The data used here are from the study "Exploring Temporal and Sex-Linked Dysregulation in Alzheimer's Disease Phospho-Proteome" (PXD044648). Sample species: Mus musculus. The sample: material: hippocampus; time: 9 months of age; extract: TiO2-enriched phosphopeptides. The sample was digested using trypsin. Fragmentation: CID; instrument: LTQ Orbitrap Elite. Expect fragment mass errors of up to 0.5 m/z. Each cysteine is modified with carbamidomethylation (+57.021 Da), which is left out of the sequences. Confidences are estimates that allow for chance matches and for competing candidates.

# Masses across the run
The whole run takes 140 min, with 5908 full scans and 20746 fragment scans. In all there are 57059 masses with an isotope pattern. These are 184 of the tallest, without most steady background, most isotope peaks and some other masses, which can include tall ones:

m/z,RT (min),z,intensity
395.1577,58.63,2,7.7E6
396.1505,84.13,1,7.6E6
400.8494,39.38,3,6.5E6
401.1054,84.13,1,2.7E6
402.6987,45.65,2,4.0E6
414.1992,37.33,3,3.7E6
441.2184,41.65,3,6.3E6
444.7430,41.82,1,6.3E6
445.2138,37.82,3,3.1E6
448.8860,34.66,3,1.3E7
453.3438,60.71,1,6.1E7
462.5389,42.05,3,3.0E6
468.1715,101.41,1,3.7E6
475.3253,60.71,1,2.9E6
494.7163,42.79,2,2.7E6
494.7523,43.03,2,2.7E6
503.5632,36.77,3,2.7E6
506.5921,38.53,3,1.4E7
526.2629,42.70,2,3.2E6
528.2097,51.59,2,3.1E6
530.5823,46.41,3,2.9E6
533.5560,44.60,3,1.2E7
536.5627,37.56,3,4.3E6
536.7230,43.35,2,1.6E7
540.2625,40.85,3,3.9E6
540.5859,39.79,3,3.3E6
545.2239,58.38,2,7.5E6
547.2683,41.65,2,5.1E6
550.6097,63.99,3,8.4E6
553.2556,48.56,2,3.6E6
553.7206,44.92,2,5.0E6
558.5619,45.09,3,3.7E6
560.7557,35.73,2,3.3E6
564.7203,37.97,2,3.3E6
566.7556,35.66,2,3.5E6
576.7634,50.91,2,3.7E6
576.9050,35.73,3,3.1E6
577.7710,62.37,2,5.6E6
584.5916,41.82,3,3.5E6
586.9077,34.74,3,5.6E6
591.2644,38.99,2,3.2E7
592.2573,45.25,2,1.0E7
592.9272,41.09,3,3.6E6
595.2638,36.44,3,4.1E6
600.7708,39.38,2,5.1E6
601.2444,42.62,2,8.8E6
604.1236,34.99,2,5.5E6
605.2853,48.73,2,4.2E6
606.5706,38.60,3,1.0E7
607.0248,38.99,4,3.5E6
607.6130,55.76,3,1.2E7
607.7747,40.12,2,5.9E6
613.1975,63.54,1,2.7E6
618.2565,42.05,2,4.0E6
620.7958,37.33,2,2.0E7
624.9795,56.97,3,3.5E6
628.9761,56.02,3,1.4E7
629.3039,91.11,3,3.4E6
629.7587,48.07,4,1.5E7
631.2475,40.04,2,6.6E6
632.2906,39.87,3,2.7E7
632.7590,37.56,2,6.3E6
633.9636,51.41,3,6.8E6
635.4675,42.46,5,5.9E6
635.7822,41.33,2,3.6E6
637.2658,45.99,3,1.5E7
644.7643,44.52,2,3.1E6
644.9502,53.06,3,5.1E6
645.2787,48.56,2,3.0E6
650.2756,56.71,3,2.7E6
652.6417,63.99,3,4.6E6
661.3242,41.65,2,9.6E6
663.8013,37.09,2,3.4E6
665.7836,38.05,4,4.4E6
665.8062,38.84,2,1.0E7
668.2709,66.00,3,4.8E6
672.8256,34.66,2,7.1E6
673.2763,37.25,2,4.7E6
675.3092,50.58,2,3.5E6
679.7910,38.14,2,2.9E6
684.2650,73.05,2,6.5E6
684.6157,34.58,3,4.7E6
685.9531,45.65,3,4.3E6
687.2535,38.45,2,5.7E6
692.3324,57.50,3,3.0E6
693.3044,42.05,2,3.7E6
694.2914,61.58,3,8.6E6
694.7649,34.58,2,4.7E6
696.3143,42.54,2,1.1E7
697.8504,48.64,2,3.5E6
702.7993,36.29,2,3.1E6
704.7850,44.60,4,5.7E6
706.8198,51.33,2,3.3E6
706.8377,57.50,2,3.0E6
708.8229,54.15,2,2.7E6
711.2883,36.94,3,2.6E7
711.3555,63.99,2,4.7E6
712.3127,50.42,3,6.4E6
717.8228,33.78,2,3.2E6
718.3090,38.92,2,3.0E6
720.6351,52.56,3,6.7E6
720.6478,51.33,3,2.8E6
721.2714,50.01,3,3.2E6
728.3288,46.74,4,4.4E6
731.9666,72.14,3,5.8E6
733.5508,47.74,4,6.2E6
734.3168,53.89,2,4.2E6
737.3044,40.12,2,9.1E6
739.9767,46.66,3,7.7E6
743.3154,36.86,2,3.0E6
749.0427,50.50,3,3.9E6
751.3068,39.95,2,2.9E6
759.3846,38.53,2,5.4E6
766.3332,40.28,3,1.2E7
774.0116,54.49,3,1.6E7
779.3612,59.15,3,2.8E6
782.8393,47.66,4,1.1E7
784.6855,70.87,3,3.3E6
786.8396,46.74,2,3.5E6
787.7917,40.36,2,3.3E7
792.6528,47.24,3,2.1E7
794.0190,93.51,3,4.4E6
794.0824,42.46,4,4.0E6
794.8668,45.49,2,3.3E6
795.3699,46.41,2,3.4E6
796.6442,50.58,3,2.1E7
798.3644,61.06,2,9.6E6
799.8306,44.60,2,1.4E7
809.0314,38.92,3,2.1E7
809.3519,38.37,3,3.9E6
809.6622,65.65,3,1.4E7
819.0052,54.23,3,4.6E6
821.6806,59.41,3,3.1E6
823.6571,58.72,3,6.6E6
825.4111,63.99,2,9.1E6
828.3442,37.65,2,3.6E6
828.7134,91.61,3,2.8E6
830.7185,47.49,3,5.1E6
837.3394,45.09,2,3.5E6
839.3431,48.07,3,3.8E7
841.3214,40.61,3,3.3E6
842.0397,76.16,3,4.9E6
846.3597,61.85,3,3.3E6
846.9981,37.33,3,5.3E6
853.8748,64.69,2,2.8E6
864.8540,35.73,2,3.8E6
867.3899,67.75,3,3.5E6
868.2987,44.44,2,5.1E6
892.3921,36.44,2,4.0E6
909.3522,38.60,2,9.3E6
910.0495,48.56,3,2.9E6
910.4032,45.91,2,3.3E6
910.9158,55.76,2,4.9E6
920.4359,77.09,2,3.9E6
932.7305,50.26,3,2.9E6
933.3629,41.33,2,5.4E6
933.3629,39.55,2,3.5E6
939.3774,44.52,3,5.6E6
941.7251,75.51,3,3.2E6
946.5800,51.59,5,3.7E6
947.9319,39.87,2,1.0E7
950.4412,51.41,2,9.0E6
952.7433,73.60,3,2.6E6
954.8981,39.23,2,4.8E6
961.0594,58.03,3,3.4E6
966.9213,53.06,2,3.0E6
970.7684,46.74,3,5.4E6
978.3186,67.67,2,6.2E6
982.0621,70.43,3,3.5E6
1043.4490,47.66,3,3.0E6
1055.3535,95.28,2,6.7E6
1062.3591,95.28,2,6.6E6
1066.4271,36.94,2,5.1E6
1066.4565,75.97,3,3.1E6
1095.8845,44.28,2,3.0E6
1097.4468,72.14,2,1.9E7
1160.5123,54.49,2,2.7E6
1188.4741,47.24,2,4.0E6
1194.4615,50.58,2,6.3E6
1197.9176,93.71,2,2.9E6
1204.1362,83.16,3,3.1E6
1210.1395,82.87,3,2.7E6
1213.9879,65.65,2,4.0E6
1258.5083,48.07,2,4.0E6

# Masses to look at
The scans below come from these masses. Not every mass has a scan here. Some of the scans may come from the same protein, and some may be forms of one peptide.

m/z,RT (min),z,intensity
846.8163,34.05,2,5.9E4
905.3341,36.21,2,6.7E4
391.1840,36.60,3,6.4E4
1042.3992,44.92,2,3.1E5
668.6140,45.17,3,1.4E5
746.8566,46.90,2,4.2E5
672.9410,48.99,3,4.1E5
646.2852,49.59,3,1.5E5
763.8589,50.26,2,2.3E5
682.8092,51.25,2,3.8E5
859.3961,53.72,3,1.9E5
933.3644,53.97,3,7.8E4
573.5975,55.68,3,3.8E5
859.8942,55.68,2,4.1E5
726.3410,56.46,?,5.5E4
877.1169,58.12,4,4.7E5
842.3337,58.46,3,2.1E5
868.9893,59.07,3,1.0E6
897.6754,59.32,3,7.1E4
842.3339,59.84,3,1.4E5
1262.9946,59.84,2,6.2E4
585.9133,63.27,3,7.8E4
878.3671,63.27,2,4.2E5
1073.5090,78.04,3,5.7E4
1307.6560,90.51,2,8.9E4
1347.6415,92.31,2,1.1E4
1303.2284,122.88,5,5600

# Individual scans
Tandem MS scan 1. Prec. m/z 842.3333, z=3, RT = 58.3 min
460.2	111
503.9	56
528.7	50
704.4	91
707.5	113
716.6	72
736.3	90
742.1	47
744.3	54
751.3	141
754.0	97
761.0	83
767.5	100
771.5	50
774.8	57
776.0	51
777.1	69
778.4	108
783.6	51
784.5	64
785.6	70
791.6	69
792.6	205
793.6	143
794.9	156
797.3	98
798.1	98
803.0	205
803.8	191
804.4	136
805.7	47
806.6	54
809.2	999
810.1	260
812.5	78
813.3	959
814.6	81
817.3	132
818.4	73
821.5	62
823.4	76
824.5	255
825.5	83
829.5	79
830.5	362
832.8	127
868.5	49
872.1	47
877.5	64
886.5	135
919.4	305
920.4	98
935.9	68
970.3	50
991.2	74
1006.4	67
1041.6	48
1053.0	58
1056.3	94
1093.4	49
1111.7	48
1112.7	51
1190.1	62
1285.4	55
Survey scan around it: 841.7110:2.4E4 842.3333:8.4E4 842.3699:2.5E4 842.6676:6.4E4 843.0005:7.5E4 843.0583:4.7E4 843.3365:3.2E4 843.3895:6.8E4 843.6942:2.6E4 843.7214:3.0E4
Top hit: ETCS[Phospho]PVSEGEEFSSPATNTCGAK
Conf.: 0.80
Competing matches: ET[Phospho]CSPVSEGEEFSSPATNTCGAK - 0.10
Source protein: Solute carrier family 7 member 14 (Slc7a14, Q8BXR1)
Interpreted peaks (top candidate): 809.2: parent-H3PO4+++, 813.3: a(7), 919.4: y(9), 794.9: b(14)-H2O++, 751.3: y(7), 886.5: y(17)++, 460.2: b(4)-H3PO4 or y(9)++, 778.4: y(15)++, 920.4: y(9) iso1, 754.0: b(6), 736.3: b(6)-H2O, 935.9: y(18)++, 1006.4: y(10), 1285.4: b(11), 970.3: b(8), 1093.4: y(11)

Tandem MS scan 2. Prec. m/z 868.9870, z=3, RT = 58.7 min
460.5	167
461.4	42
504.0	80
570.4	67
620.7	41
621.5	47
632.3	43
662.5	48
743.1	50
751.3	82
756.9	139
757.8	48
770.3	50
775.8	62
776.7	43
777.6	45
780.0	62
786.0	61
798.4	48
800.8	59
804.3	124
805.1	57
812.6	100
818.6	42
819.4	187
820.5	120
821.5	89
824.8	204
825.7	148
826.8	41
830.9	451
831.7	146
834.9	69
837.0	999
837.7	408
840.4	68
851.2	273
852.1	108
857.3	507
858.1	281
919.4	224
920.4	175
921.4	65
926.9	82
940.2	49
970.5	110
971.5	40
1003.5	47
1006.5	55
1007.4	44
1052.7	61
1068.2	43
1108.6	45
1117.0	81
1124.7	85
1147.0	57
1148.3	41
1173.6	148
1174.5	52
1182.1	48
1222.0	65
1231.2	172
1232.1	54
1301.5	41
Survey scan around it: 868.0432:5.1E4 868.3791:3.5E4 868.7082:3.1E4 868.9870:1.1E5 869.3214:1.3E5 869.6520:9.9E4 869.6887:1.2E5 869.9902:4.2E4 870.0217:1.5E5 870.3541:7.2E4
Top hit: ETCS[Phospho]PVS[Phospho]EGEEFSSPATNTCGAK
Conf.: 0.35
Competing matches: ETCS[Phospho]PVSEGEEFS[Phospho]SPATNTCGAK - 0.20; ETCS[Phospho]PVSEGEEFSS[Phospho]PATNTCGAK - 0.15; ET[Phospho]CS[Phospho]PVSEGEEFSSPATNTCGAK - 0.10
Source protein: Solute carrier family 7 member 14 (Slc7a14, Q8BXR1), if the peptide is right
Interpreted peaks (top candidate): 919.4: y(9), 460.5: y(9)++, 756.9: b(12)++, 804.3: y(8)-H2O, 751.3: y(7), 1117.0: b(20)-H3PO4++, 504.0: y(10)++, 805.1: y(8)-H2O iso1, 1006.5: y(10), 1007.4: y(10) iso1, 632.3: y(6)-H2O, 620.7: y(12)++

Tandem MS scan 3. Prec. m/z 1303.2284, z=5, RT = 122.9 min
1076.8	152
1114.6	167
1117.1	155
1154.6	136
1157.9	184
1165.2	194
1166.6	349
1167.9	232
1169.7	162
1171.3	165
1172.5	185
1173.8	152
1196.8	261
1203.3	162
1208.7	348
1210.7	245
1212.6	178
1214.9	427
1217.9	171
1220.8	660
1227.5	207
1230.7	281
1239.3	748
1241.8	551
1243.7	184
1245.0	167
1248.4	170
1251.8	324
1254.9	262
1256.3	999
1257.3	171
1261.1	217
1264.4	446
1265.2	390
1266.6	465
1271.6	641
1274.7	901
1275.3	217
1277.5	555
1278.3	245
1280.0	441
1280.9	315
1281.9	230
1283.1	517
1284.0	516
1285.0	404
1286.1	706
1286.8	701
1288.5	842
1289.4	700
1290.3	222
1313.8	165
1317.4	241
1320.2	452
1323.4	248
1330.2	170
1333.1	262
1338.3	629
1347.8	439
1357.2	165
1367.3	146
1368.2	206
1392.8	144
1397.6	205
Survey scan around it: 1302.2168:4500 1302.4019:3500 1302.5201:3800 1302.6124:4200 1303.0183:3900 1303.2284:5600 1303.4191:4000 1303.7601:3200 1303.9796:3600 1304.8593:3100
Top hit: no peptide assigned

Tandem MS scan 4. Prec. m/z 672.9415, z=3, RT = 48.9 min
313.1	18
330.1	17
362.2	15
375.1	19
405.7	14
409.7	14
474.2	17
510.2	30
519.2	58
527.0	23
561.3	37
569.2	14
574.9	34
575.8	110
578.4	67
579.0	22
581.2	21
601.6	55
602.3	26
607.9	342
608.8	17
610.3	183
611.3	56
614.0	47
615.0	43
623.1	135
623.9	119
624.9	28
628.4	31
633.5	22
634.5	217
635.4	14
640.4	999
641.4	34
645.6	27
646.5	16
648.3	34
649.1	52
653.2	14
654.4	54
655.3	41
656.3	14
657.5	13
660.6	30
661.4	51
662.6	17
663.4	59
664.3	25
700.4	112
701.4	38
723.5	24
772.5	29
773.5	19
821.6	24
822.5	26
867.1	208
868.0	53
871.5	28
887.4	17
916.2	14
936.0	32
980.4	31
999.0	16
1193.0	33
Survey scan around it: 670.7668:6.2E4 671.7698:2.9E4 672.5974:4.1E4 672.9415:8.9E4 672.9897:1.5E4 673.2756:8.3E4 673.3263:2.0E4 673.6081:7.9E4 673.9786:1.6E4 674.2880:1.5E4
Top hit: SS[Phospho]RRSSS[Phospho]ELS[Phospho]PEVVEK
Conf.: 0.25
Competing matches: S[Phospho]SRRSSS[Phospho]ELS[Phospho]PEVVEK - 0.15; SSRRS[Phospho]SS[Phospho]ELS[Phospho]PEVVEK - 0.10; SS[Phospho]RRSS[Phospho]SELS[Phospho]PEVVEK - 0.10
Source protein: Serine/arginine repetitive matrix protein 2 (Srrm2, Q8BTI8), if the peptide is right
Interpreted peaks (top candidate): 640.4: parent-H3PO4+++, 867.1: y(7), 610.3: b(10)-H3PO4++, 700.4: y(6), 575.8: b(9)++, 519.2: b(8)++, 654.4: b(5), 868.0: y(7) iso1, 701.4: y(6) iso1, 936.0: b(15)++, 980.4: y(8), 871.5: b(14)++, 822.5: b(14)-H3PO4++, 723.5: b(12)-H3PO4++, 527.0: b(9)-H3PO4++, 633.5: y(11)-H3PO4++

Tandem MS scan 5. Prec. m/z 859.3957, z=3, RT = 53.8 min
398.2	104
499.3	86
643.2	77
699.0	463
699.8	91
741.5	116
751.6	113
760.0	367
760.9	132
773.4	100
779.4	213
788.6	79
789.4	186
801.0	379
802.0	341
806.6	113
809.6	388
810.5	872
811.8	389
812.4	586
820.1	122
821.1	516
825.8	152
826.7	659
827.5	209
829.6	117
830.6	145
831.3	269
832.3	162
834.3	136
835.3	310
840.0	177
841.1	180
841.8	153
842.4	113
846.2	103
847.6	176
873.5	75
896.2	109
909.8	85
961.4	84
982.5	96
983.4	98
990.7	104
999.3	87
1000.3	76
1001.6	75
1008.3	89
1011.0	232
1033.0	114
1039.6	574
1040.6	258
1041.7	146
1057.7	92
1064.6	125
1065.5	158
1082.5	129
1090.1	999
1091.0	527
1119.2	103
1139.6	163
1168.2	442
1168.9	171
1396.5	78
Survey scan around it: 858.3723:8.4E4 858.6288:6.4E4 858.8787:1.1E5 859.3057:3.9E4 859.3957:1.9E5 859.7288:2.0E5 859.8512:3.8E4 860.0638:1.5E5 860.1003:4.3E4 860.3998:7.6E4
Top hit: AAVGVTGNDITT[Phospho]PPNKEPPPS[Phospho]PEK
Conf.: 0.95
Source protein: Microtubule-associated protein 4 (Map4, P27546)
Interpreted peaks: 1090.1: y(19)++, 826.7: parent-H3PO4+++, 812.4: y(22)+++, 1039.6: y(18)++, 699.0: y(12)++, 1168.2: y(21)++, 760.0: b(16)-H3PO4++ or y(20)+++, 831.3: y(7), 1011.0: y(17)++, 789.4: y(13)++, 840.0: y(14)++, 847.6: y(15)-H3PO4++, 1139.6: y(20)++, 832.3: y(7) iso1, 1082.5: b(12)-H3PO4, 990.7: y(18)-H3PO4++ or y(9)-H3PO4, 398.2: b(5), 1119.2: y(21)-H3PO4++, 982.5: b(11)-NH3, 499.3: b(6), 1396.5: y(12)

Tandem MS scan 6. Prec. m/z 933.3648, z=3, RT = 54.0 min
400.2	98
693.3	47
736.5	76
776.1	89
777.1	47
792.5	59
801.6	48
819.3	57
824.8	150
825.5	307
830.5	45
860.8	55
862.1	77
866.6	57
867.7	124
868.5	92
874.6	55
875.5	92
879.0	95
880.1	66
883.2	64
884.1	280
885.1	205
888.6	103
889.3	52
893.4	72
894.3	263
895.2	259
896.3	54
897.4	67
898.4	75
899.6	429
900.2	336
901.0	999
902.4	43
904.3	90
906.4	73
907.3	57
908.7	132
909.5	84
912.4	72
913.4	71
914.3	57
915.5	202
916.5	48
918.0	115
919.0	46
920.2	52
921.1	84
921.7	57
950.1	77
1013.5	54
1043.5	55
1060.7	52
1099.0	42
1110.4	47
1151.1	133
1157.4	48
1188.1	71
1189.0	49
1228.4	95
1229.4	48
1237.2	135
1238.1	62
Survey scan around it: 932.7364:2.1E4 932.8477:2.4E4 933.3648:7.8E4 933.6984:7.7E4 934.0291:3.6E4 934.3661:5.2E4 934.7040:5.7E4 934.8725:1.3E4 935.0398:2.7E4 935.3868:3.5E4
Top hit: SGT[Phospho]PPRPGS[Phospho]VTNMQADECTAT[Phospho]PQR
Conf.: 0.25
Competing matches: SGT[Phospho]PPRPGSVT[Phospho]NMQADECTAT[Phospho]PQR - 0.20; S[Phospho]GTPPRPGS[Phospho]VTNMQADECTAT[Phospho]PQR - 0.20; S[Phospho]GTPPRPGSVT[Phospho]NMQADECTAT[Phospho]PQR - 0.15
Source protein: Serine/arginine repetitive matrix protein 2 (Srrm2, Q8BTI8), if the peptide is right
Interpreted peaks (top candidate): 901.0: parent-H3PO4+++, 899.6: b(9)-H3PO4, 825.5: y(21)+++, 894.3: b(17)-H3PO4++, 1237.2: y(21)++, 1151.1: b(21)-H3PO4++, 400.2: y(3), 1228.4: y(10), 879.0: b(16)++, 1188.1: y(21)-H3PO4++, 1060.7: b(20)-H3PO4++, 1229.4: y(10) iso1, 801.6: y(13)++, 1157.4: y(9)

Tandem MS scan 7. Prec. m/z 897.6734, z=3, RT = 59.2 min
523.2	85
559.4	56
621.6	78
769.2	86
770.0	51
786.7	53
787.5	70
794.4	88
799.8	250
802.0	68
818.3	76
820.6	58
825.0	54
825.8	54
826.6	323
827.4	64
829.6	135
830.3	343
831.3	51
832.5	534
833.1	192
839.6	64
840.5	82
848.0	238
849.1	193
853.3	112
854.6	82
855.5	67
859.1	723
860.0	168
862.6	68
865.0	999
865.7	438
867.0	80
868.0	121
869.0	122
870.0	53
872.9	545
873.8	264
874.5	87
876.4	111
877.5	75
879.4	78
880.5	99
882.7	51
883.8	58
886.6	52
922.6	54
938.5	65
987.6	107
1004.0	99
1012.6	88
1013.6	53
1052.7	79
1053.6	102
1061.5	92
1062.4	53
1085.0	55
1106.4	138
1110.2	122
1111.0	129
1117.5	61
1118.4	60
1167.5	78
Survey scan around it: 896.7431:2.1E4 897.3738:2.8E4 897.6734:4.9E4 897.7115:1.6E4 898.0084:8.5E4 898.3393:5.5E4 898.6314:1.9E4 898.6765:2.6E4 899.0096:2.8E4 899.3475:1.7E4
Top hit: DGDALDLEES[Phospho]SS[Phospho]S[Phospho]EHAERPPGPR
Conf.: 0.15
Competing matches: DGDALDLEES[Phospho]S[Phospho]SS[Phospho]EHAERPPGPR - 0.15; DGDALDLEES[Phospho]S[Phospho]S[Phospho]SEHAERPPGPR - 0.15; DGDALDLEESS[Phospho]S[Phospho]S[Phospho]EHAERPPGPR - 0.10
Source protein: Alpha-2A adrenergic receptor (Adra2a, Q01338), if the peptide is right
Interpreted peaks (top candidate): 865.0: parent-H3PO4+++, 1004.0: y(17)-H3PO4++, 1061.5: y(18)-H3PO4++, 523.2: y(5), 840.5: y(21)+++, 879.4: y(8), 818.3: y(14)-H3PO4++

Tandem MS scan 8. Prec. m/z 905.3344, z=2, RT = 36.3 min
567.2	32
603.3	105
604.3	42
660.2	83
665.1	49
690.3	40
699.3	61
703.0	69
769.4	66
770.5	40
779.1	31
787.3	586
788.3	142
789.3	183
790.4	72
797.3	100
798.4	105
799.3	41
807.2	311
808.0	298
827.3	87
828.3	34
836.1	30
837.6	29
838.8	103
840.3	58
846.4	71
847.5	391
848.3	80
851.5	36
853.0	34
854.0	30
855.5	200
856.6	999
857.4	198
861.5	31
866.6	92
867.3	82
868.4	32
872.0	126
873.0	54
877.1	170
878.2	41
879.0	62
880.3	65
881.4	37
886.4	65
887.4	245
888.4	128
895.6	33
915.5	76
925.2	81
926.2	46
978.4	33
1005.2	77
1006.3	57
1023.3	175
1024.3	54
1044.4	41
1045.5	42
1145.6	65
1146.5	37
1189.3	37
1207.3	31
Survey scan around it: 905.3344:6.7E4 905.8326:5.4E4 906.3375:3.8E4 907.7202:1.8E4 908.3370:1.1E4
Top hit: S[Phospho]QS[Phospho]SDTEQPSPTSGGGK
Conf.: 0.35
Competing matches: S[Phospho]QSS[Phospho]DTEQPSPTSGGGK - 0.30; SQS[Phospho]S[Phospho]DTEQPSPTSGGGK - 0.20
Source protein: Eukaryotic translation initiation factor 4B (Eif4b, Q8BGD9)
Interpreted peaks (top candidate): 856.6: parent-H3PO4++, 787.3: y(9), 1023.3: b(8), 877.1: b(7)-H2O, 788.3: y(9) iso1, 603.3: y(7), 797.3: b(7)-H3PO4, 867.3: a(7), 925.2: b(8)-H3PO4, 1005.2: b(8)-H2O, 915.5: y(10), 769.4: y(9)-H2O, 1145.6: y(12), 1024.3: b(8) iso1, 665.1: b(5), 926.2: b(8)-H3PO4 iso1, 604.3: y(7) iso1, 1044.4: y(11), 690.3: y(8), 770.5: y(9)-H2O iso1, 1146.5: y(12) iso1, 1189.3: b(10)-H2O, 567.2: b(5)-H3PO4, 1207.3: b(10)

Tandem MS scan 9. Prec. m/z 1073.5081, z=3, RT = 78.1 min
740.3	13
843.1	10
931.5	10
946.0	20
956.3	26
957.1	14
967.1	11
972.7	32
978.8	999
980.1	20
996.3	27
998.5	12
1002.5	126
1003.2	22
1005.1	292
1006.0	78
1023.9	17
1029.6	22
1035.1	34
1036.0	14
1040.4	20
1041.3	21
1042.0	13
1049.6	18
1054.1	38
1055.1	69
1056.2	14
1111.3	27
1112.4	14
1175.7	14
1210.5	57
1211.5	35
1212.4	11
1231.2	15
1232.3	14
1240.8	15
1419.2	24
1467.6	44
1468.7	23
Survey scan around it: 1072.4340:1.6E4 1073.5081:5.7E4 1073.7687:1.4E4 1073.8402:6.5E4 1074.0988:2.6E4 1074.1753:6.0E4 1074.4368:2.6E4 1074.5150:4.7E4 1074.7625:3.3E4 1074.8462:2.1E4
Top hit: DVAPPMEEEIVPGNDTTS[Phospho]PKETETTLPIK
Conf.: 0.55
Competing matches: DVAPPMEEEIVPGNDTTSPKETETT[Phospho]LPIK - 0.10; DVAPPMEEEIVPGNDTTSPKETET[Phospho]TLPIK - 0.05; DVAPPMEEEIVPGNDTTSPKET[Phospho]ETTLPIK - 0.05
Source protein: Microtubule-associated protein 4 (Map4, P27546), if the peptide is right
Interpreted peaks (top candidate): 978.8: y(26)+++, 1005.1: y(18)++, 1002.5: y(27)+++, 1210.5: b(11), 1211.5: b(11) iso1

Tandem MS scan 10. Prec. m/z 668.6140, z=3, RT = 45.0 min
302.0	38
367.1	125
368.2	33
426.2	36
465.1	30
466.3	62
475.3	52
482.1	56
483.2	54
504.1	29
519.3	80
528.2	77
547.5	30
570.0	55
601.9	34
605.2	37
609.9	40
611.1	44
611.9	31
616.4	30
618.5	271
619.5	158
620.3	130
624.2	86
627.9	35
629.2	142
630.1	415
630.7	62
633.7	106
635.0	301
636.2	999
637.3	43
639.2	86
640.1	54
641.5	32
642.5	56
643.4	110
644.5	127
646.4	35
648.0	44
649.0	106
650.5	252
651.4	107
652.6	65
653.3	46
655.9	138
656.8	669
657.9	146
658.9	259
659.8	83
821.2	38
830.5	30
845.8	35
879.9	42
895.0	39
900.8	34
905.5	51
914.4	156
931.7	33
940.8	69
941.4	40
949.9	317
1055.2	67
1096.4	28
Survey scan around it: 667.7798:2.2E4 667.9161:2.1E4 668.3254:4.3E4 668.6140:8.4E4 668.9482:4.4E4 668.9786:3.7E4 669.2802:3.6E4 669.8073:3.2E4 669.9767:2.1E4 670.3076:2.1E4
Top hit: KPASVS[Phospho]PTTPTS[Phospho]PTEGEAS
Conf.: 0.55
Competing matches: KPASVSPTT[Phospho]PTS[Phospho]PTEGEAS - 0.10; KPASVSPT[Phospho]TPTS[Phospho]PTEGEAS - 0.05; KPASVS[Phospho]PTTPT[Phospho]SPTEGEAS - 0.05
Source protein: Cytoplasmic dynein 1 light intermediate chain 1 (Dync1li1, Q8R1Q8), if the peptide is right
Interpreted peaks (top candidate): 636.2: parent-H3PO4+++, 949.9: b(18)++, 650.5: b(6), 914.4: b(17)++, 367.1: b(4)-NH3, 651.4: b(6) iso1, 649.0: b(12)-H2O++, 1055.2: y(10), 426.2: b(9)-H3PO4++, 900.8: b(18)-H3PO4++, 368.2: b(4)-NH3 iso1

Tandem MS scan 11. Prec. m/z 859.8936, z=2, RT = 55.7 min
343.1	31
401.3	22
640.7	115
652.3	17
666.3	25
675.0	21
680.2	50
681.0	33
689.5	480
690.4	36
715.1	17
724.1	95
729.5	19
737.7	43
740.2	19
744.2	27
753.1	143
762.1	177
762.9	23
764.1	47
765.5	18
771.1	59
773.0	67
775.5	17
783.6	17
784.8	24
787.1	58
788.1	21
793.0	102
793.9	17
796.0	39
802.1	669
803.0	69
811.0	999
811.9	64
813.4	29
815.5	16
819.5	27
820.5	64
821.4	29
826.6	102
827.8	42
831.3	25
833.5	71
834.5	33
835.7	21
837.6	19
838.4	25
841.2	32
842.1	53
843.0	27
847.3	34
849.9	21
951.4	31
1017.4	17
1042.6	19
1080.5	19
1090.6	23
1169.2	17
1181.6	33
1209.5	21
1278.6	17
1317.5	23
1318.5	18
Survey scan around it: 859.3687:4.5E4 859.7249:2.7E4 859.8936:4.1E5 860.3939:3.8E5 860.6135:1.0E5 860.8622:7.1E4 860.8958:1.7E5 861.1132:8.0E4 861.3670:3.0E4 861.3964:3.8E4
Top hit: SSS[Phospho]PVTELTARS[Phospho]PVK
Conf.: 0.95
Source protein: Serine/arginine repetitive matrix protein 2 (Srrm2, Q8BTI8)
Interpreted peaks: 811.0: parent-H3PO4++, 689.5: y(12)++, 640.7: y(12)-H3PO4++ or y(11)++, 724.1: y(13)-H3PO4++, 773.0: y(13)++, 820.5: y(7)-H2O, 343.1: y(3), 951.4: y(8), 666.3: y(5), 838.4: y(7), 1209.5: b(11), 1278.6: b(12)-H3PO4

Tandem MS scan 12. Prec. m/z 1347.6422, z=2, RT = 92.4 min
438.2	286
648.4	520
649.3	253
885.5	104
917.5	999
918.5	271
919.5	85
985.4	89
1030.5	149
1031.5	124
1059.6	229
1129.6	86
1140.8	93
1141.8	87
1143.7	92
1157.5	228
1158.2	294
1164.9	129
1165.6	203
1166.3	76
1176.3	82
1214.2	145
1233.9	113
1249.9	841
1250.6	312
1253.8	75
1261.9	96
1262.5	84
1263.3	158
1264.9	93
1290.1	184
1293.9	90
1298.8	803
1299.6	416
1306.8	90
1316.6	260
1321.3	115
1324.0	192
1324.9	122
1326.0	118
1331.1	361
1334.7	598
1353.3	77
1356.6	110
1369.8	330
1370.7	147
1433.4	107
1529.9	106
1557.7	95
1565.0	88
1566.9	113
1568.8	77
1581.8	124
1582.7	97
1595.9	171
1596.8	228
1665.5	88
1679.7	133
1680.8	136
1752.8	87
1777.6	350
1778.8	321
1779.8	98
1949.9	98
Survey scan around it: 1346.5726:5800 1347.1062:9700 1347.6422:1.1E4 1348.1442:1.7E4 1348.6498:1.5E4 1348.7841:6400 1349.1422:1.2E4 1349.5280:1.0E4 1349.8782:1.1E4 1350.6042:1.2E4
Top hit: GIPLPTGDT[Phospho]S[Phospho]PEPELLPGDPLPPPK
Conf.: 0.55
Competing matches: GIPLPT[Phospho]GDTS[Phospho]PEPELLPGDPLPPPK - 0.35; GIPLPT[Phospho]GDT[Phospho]SPEPELLPGDPLPPPK - 0.05
Source protein: Eukaryotic translation initiation factor 3 subunit G (Eif3g, Q9Z1D1)
Interpreted peaks (top candidate): 917.5: y(9), 1298.8: parent-H3PO4++, 648.4: y(6), 1777.6: b(16), 1369.8: y(13), 1778.8: b(16) iso1, 438.2: y(4), 918.5: y(9) iso1, 649.3: y(6) iso1, 1157.5: y(21)++, 1595.9: y(15), 1030.5: y(10), 1370.7: y(13) iso1, 1214.2: y(22)++, 1680.8: b(16)-H3PO4 iso1, 1679.7: b(16)-H3PO4, 1031.5: y(10) iso1, 1143.7: y(11), 1262.5: y(23)++, 1253.8: y(23)-H2O++

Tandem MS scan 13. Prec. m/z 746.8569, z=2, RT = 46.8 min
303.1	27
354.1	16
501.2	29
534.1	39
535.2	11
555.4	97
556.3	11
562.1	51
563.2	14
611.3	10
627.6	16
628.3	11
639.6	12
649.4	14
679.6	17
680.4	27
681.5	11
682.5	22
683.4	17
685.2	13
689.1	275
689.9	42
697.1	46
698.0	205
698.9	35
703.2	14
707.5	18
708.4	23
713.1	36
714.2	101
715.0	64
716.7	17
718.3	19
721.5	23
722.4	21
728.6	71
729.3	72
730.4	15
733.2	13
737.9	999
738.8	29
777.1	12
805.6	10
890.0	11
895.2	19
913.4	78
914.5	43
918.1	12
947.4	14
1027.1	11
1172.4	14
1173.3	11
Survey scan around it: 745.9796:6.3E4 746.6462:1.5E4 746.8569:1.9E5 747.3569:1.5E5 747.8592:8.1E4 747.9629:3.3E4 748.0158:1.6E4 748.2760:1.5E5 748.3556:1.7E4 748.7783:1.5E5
Top hit: ESS[Phospho]PVPSPTLDRK
Conf.: 0.65
Competing matches: ES[Phospho]SPVPSPTLDRK - 0.20
Source protein: Spectrin beta chain, non-erythrocytic 1 (Sptbn1, Q62261)
Interpreted peaks (top candidate): 737.9: parent-H2O++, 698.0: parent-H3PO4++, 555.4: y(10)++, 913.4: y(8), 729.3: y(6), 562.1: b(5)-H2O, 914.5: y(8) iso1, 303.1: y(2), 682.5: y(12)++, 730.4: y(6) iso1, 563.2: b(5)-H2O iso1

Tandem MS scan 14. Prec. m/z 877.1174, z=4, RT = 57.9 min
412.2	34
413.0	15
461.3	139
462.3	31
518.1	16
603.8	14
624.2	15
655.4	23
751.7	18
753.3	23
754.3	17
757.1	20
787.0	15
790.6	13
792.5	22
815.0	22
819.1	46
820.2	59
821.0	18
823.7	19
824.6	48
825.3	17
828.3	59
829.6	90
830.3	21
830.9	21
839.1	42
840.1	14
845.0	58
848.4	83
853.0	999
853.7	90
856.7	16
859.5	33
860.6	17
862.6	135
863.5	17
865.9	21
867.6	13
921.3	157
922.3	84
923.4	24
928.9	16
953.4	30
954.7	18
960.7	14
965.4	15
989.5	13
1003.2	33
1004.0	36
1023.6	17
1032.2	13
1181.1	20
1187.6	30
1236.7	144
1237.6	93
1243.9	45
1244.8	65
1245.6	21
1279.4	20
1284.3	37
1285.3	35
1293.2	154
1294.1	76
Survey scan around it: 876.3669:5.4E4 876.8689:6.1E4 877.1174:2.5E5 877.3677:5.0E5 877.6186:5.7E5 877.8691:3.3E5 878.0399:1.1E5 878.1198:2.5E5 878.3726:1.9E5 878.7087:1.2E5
Top hit: VSEEAESQQWDTS[Phospho]KGDQVSQN[Deamidated]GLPAEQGS[Phospho]PR
Conf.: 0.55
Competing matches: VSEEAESQQWDTSKGDQVS[Phospho]QNGLPAEQGS[Phospho]PR picked at isotope +1 - 0.05; VSEEAESQQ[Deamidated]WDTS[Phospho]KGDQVSQNGLPAEQGS[Phospho]PR - 0.05
Source protein: Spectrin beta chain, non-erythrocytic 1 (Sptbn1, Q62261), if the peptide is right
Interpreted peaks (top candidate): 853.0: parent-H3PO4++++, 921.3: y(8), 1293.2: b(23)++, 1236.7: b(22)++ or y(12)-H3PO4, 461.3: y(8)++, 922.3: y(8) iso1, 412.2: y(8)-H3PO4++, 1187.6: b(22)-H3PO4++, 753.3: y(6), 655.4: y(6)-H3PO4

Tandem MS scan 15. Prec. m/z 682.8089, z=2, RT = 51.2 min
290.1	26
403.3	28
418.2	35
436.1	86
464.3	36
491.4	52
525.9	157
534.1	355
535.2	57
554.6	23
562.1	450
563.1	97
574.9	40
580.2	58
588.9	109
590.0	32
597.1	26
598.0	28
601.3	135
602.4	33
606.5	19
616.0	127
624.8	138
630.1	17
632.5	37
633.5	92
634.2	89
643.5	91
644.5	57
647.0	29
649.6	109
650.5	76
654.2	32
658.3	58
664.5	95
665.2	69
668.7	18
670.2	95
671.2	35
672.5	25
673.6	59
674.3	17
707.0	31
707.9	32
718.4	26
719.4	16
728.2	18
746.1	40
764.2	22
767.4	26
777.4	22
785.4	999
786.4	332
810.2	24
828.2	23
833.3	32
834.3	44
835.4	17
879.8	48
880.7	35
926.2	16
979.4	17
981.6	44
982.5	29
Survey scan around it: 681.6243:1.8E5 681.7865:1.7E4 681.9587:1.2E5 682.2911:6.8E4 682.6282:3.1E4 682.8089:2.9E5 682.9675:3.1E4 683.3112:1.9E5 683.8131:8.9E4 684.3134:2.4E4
Top hit: ESS[Phospho]PVPSPTLDR
Conf.: 0.95
Source protein: Spectrin beta chain, non-erythrocytic 1 (Sptbn1, Q62261)
Interpreted peaks: 785.4: y(7), 562.1: b(5)-H2O, 786.4: y(7) iso1, 525.9: y(10)-H3PO4++, 601.3: y(5), 563.1: b(5)-H2O iso1, 670.2: y(6)-H2O, 634.2: parent-H3PO4++, 580.2: b(5), 981.6: y(9), 671.2: y(6)-H2O iso1, 602.4: y(5) iso1, 982.5: y(9) iso1, 403.3: y(3), 290.1: y(2), 767.4: y(7)-H2O, 764.2: b(7)

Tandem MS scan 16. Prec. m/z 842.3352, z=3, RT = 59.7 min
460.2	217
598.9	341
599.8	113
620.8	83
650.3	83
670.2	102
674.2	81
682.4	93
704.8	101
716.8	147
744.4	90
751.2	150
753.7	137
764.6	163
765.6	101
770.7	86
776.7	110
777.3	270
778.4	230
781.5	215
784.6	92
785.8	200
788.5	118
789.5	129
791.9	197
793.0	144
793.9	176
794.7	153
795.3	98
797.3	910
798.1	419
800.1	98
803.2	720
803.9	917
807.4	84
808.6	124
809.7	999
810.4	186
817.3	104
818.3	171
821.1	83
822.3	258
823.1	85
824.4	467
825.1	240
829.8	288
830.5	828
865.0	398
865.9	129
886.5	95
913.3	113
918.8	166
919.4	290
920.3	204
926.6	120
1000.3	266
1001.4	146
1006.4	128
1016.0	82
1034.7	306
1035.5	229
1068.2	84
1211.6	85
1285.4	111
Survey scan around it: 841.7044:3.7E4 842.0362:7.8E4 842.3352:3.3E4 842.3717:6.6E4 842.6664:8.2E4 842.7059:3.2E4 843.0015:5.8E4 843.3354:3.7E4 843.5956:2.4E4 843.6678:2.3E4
Top hit: ETCS[Phospho]PVSEGEEFSSPATNTCGAK
Conf.: 0.65
Competing matches: ETCSPVS[Phospho]EGEEFSSPATNTCGAK - 0.20; ET[Phospho]CSPVSEGEEFSSPATNTCGAK - 0.05
Source protein: Solute carrier family 7 member 14 (Slc7a14, Q8BXR1)
Interpreted peaks (top candidate): 809.7: parent-H3PO4+++, 803.9: b(14)++, 919.4: y(9), 822.3: y(8), 460.2: b(4)-H3PO4 or y(9)++, 920.3: y(9) iso1, 751.2: y(7) or b(13)-H2O++, 716.8: b(12)++, 1006.4: y(10), 1285.4: b(11), 886.5: y(17)++, 823.1: y(8) iso1, 1068.2: y(20)++, 650.3: y(6), 620.8: y(12)++

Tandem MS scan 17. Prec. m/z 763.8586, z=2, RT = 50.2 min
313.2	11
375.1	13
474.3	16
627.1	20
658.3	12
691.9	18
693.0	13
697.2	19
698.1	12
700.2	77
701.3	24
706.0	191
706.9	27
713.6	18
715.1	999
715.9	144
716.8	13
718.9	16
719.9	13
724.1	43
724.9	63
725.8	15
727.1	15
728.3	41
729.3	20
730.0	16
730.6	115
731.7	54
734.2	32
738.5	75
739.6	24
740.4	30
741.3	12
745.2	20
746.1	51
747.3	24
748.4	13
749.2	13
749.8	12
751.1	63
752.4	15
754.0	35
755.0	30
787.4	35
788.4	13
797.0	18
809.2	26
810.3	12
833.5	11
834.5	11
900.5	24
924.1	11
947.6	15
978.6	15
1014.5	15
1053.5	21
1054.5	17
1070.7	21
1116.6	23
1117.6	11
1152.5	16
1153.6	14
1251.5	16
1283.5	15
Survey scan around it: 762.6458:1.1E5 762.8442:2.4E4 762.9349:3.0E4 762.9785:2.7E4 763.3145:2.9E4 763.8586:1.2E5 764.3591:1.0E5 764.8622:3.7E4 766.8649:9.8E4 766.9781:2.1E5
Top hit: RSS[Phospho]SELSPEVVEK
Conf.: 0.65
Competing matches: RS[Phospho]SSELSPEVVEK - 0.20; RSSS[Phospho]ELSPEVVEK - 0.10
Source protein: Serine/arginine repetitive matrix protein 2 (Srrm2, Q8BTI8)
Interpreted peaks (top candidate): 715.1: parent-H3PO4++, 787.4: y(7), 740.4: b(6), 809.2: b(7)-H2O, 900.5: y(8), 1116.6: y(10), 1053.5: b(9), 729.3: b(7)-H3PO4, 627.1: b(5), 1153.6: b(11)-H3PO4, 788.4: y(7) iso1, 741.3: b(6) iso1, 313.2: b(3)-H3PO4, 1117.6: y(10) iso1

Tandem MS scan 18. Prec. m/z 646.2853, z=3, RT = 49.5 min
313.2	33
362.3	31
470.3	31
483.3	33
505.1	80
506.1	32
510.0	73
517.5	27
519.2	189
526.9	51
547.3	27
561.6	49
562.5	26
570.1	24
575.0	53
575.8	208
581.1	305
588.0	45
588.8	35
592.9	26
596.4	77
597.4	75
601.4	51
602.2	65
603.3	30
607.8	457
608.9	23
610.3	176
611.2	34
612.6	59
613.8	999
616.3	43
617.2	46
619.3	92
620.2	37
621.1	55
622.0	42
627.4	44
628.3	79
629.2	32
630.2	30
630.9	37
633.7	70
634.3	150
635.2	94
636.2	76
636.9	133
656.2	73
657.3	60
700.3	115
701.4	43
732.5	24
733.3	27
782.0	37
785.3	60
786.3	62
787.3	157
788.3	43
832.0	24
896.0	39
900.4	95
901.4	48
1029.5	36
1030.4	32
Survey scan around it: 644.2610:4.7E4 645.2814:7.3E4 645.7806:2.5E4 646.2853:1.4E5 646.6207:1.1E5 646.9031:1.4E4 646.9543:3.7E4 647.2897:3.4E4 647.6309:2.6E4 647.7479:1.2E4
Top hit: S[Phospho]SRRS[Phospho]SSELSPEVVEK
Conf.: 0.20
Competing matches: SS[Phospho]RRS[Phospho]SSELSPEVVEK - 0.20; S[Phospho]SRRSS[Phospho]SELSPEVVEK - 0.15; SS[Phospho]RRSS[Phospho]SELSPEVVEK - 0.15
Source protein: Serine/arginine repetitive matrix protein 2 (Srrm2, Q8BTI8), if the peptide is right
Interpreted peaks (top candidate): 613.8: parent-H3PO4+++, 575.8: b(9)++, 519.2: b(8)++, 610.3: b(10)-H2O++, 787.3: y(7), 636.9: y(12)-H3PO4++, 700.3: y(6), 900.4: y(8), 619.3: b(10)++, 526.9: b(9)-H3PO4++, 901.4: y(8) iso1, 701.4: y(6) iso1, 788.3: y(7) iso1, 1029.5: y(9), 313.2: b(3)-H3PO4, 362.3: b(6)-H3PO4++, 470.3: b(8)-H3PO4++, 570.1: b(10)-H3PO4++

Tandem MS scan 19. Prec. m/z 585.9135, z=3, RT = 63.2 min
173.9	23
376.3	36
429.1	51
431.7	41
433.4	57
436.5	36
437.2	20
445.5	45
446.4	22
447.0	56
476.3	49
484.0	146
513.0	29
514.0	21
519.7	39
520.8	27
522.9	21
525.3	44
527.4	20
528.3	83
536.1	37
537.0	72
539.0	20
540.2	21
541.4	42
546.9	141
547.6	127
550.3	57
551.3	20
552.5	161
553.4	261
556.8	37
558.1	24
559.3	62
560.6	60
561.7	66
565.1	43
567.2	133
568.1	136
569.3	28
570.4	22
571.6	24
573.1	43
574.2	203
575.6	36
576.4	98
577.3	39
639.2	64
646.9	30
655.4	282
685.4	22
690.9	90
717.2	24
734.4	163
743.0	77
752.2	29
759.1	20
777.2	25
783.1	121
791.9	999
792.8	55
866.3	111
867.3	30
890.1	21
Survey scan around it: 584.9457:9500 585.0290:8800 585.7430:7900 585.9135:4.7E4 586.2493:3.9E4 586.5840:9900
Top hit: [Acetyl]-MDSASQDINLNS[Phospho]PNK
Conf.: 0.99
Source protein: Tumor protein D54 (Tpd52l2, Q9CYZ2)
Interpreted peaks: 791.9: y(14)++, 655.4: y(11)++, 553.4: parent-H3PO4+++, 734.4: y(13)++, 547.6: y(9)++, 783.1: y(14)-H2O++, 866.3: y(7), 690.9: y(12)++ or b(12)-H2O++, 639.2: y(5), 447.0: b(4), 429.1: b(4)-H2O, 525.3: y(4), 867.3: y(7) iso1, 752.2: y(6), 777.2: b(7), 173.9: b(1), 685.4: y(13)-H3PO4++

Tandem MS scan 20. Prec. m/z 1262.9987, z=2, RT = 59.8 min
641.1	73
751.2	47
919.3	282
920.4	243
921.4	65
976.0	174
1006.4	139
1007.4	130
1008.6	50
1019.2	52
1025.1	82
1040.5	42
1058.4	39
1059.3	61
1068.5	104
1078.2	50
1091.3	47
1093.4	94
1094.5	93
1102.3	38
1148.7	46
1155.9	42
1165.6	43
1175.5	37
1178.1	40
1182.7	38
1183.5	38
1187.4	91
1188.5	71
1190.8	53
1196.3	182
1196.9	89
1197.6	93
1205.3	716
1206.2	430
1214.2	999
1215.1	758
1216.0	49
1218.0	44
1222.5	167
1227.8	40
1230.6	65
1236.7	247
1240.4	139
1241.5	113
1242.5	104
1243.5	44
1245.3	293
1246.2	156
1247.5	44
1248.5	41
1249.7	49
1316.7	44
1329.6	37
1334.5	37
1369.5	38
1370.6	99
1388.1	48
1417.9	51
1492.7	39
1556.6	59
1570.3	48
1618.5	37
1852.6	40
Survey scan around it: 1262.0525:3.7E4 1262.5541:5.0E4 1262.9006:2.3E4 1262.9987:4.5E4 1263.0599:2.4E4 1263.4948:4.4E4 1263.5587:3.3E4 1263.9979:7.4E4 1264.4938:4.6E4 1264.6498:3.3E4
Top hit: ETCSPVSEGEEFS[Phospho]SPATNTCGAK
Conf.: 0.30
Competing matches: ETCSPVS[Phospho]EGEEFSSPATNTCGAK - 0.25; ETCS[Phospho]PVSEGEEFSSPATNTCGAK - 0.20; ETCSPVSEGEEFSS[Phospho]PATNTCGAK - 0.10
Source protein: Solute carrier family 7 member 14 (Slc7a14, Q8BXR1)
Interpreted peaks (top candidate): 1214.2: parent-H3PO4++, 1205.3: b(11), 1206.2: b(11) iso1, 919.3: y(9), 976.0: y(18)++, 1222.5: y(12)-H3PO4, 1006.4: y(10), 1187.4: b(11)-H2O, 1188.5: b(11)-H2O iso1, 751.2: y(7), 1852.6: y(18)-H3PO4, 1058.4: b(10)-H2O, 1334.5: b(12)-H2O, 1618.5: y(15)-NH3

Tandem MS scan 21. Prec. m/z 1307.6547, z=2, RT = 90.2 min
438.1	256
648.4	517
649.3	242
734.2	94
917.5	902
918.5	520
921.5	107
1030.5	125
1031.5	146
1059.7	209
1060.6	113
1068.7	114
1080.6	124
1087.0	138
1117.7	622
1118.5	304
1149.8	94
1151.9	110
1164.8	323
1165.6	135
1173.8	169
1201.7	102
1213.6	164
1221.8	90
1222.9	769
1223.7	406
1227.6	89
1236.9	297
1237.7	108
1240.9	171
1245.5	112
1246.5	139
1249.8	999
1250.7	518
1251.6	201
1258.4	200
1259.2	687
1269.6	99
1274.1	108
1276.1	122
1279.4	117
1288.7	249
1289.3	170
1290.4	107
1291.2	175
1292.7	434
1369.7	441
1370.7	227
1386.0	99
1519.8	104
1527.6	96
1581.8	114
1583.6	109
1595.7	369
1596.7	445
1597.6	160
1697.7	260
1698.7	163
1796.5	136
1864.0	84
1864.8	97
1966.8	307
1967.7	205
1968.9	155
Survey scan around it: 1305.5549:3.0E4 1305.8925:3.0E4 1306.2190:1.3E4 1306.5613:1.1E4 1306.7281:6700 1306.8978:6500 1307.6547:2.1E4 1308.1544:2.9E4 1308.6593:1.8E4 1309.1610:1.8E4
Top hit: GIPLPTGDTS[Phospho]PEPELLPGDPLPPPK
Conf.: 0.80
Competing matches: GIPLPTGDT[Phospho]SPEPELLPGDPLPPPK - 0.10
Source protein: Eukaryotic translation initiation factor 3 subunit G (Eif3g, Q9Z1D1)
Interpreted peaks (top candidate): 917.5: y(9), 1222.9: y(23)++, 1117.7: y(21)++, 918.5: y(9) iso1, 648.4: y(6), 1596.7: y(15) iso1, 1369.7: y(13), 1595.7: y(15), 1966.8: b(19), 1697.7: b(16), 438.1: y(4), 649.3: y(6) iso1, 1370.7: y(13) iso1, 1967.7: b(19) iso1, 1213.6: y(23)-H2O++, 1698.7: b(16) iso1, 1030.5: y(10), 1068.7: y(21)-H3PO4++ or y(20)++, 1245.5: b(12), 921.5: b(10)-H3PO4

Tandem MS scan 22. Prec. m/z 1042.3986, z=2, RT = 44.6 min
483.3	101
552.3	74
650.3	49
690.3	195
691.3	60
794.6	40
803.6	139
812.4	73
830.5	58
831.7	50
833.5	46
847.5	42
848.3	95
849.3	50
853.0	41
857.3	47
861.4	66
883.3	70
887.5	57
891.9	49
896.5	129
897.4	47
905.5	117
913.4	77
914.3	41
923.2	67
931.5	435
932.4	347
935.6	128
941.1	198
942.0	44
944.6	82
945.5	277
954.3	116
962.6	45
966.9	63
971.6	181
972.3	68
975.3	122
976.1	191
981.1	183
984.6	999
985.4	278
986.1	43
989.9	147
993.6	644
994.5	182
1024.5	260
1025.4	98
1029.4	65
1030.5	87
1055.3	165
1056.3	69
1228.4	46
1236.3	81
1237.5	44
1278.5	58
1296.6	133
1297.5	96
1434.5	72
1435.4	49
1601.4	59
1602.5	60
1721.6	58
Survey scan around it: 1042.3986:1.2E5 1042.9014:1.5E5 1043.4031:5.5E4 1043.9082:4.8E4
Top hit: KPASVS[Phospho]PTT[Phospho]PTS[Phospho]PTEGEAS
Conf.: 0.75
Competing matches: KPASVS[Phospho]PT[Phospho]TPTS[Phospho]PTEGEAS - 0.10; KPAS[Phospho]VSPTT[Phospho]PTS[Phospho]PTEGEAS - 0.05
Source protein: Cytoplasmic dynein 1 light intermediate chain 1 (Dync1li1, Q8R1Q8)
Interpreted peaks (top candidate): 993.6: parent-H3PO4++, 931.5: b(9)-H3PO4, 941.1: b(18)-H3PO4++, 690.3: y(7), 1055.3: y(10), 989.9: b(18)++, 1296.6: b(12)-H3PO4, 905.5: b(17)-H3PO4++, 954.3: b(17)++, 483.3: b(5), 1297.5: b(12)-H3PO4 iso1, 848.3: b(8), 1236.3: y(11), 552.3: b(6)-H3PO4, 812.4: b(15)-H3PO4++, 1434.5: y(13), 1056.3: y(10) iso1, 1029.4: b(9), 691.3: y(7) iso1, 1601.4: y(14), 830.5: b(8)-H2O, 1721.6: b(15), 849.3: b(8) iso1, 650.3: b(6), 1435.4: y(13) iso1, 857.3: y(8), 1237.5: y(11) iso1

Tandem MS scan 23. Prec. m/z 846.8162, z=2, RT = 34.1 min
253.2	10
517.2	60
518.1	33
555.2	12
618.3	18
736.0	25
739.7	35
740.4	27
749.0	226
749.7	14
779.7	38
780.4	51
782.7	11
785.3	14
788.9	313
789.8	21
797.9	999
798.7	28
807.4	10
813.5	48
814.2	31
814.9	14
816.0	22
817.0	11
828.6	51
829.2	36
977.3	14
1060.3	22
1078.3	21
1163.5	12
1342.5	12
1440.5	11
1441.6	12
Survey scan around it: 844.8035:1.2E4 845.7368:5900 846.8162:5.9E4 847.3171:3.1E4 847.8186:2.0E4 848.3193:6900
Top hit: HDTSAS[Phospho]TQS[Phospho]TPASSR
Conf.: 0.30
Competing matches: HDTS[Phospho]ASTQS[Phospho]TPASSR - 0.25; HDTSAST[Phospho]QS[Phospho]TPASSR - 0.10; HDT[Phospho]SASTQS[Phospho]TPASSR - 0.10
Source protein: Spectrin beta chain, non-erythrocytic 1 (Sptbn1, Q62261), if the peptide is right
Interpreted peaks (top candidate): 797.9: parent-H3PO4++, 517.2: y(5), 780.4: b(7), 1078.3: b(10)-H3PO4, 618.3: y(6), 977.3: b(9)-H3PO4, 1342.5: y(13)-H3PO4

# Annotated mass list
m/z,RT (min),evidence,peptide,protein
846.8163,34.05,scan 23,HDTSAS[Phospho]TQS[Phospho]TPASSR (only a guess),"Sptbn1, if the peptide is right"
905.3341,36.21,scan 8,S[Phospho]QS[Phospho]SDTEQPSPTSGGGK (site uncertain),Eif4b
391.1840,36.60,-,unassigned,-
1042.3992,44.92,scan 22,KPASVS[Phospho]PTT[Phospho]PTS[Phospho]PTEGEAS (site uncertain),Dync1li1
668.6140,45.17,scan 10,KPASVS[Phospho]PTTPTS[Phospho]PTEGEAS (uncertain),"Dync1li1, if the peptide is right"
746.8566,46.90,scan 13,ESS[Phospho]PVPSPTLDRK (site uncertain),Sptbn1
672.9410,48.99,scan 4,SS[Phospho]RRSSS[Phospho]ELS[Phospho]PEVVEK (only a guess),"Srrm2, if the peptide is right"
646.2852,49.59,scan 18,S[Phospho]SRRS[Phospho]SSELSPEVVEK (only a guess),"Srrm2, if the peptide is right"
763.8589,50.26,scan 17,RSS[Phospho]SELSPEVVEK (site uncertain),Srrm2
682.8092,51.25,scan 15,ESS[Phospho]PVPSPTLDR,Sptbn1
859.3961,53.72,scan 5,AAVGVTGNDITT[Phospho]PPNKEPPPS[Phospho]PEK,Map4
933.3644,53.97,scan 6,SGT[Phospho]PPRPGS[Phospho]VTNMQADECTAT[Phospho]PQR (only a guess),"Srrm2, if the peptide is right"
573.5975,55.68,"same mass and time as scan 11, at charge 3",SSS[Phospho]PVTELTARS[Phospho]PVK,Srrm2
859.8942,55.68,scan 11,SSS[Phospho]PVTELTARS[Phospho]PVK,Srrm2
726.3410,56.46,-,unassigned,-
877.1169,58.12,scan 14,VSEEAESQQWDTS[Phospho]KGDQVSQN[Deamidated]GLPAEQGS[Phospho]PR (uncertain),"Sptbn1, if the peptide is right"
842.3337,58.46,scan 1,ETCS[Phospho]PVSEGEEFSSPATNTCGAK (site uncertain),Slc7a14
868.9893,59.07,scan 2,ETCS[Phospho]PVS[Phospho]EGEEFSSPATNTCGAK (only a guess),"Slc7a14, if the peptide is right"
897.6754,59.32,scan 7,DGDALDLEES[Phospho]SS[Phospho]S[Phospho]EHAERPPGPR (only a guess),"Adra2a, if the peptide is right"
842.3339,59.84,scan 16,ETCS[Phospho]PVSEGEEFSSPATNTCGAK (site uncertain),Slc7a14
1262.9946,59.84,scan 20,ETCSPVSEGEEFS[Phospho]SPATNTCGAK (site uncertain),Slc7a14
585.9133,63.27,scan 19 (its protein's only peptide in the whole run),[Acetyl]-MDSASQDINLNS[Phospho]PNK,Tpd52l2 (rests on one peptide)
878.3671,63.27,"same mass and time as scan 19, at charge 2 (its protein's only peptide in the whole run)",[Acetyl]-MDSASQDINLNS[Phospho]PNK,Tpd52l2 (rests on one peptide)
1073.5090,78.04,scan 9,DVAPPMEEEIVPGNDTTS[Phospho]PKETETTLPIK (uncertain),"Map4, if the peptide is right"
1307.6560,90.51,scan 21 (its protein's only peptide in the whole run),GIPLPTGDTS[Phospho]PEPELLPGDPLPPPK (site uncertain),Eif3g (rests on one peptide)
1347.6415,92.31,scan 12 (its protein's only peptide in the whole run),GIPLPTGDT[Phospho]S[Phospho]PEPELLPGDPLPPPK (site uncertain),Eif3g (rests on one peptide)
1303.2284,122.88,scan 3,unassigned,-

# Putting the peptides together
- Scans 11 and 17: 2 peptides of Serine/arginine repetitive matrix protein 2 (Srrm2, Q8BTI8). These scans cover residues 1066-1080 and 1337-1349 of its 2703 residues. Scans 4, 6 and 18 may belong here too.
- Scans 13 and 15: 2 peptides of Spectrin beta chain, non-erythrocytic 1 (Sptbn1, Q62261). These scans cover residues 2162-2174 of its 2363 residues. Scans 14 and 23 may belong here too.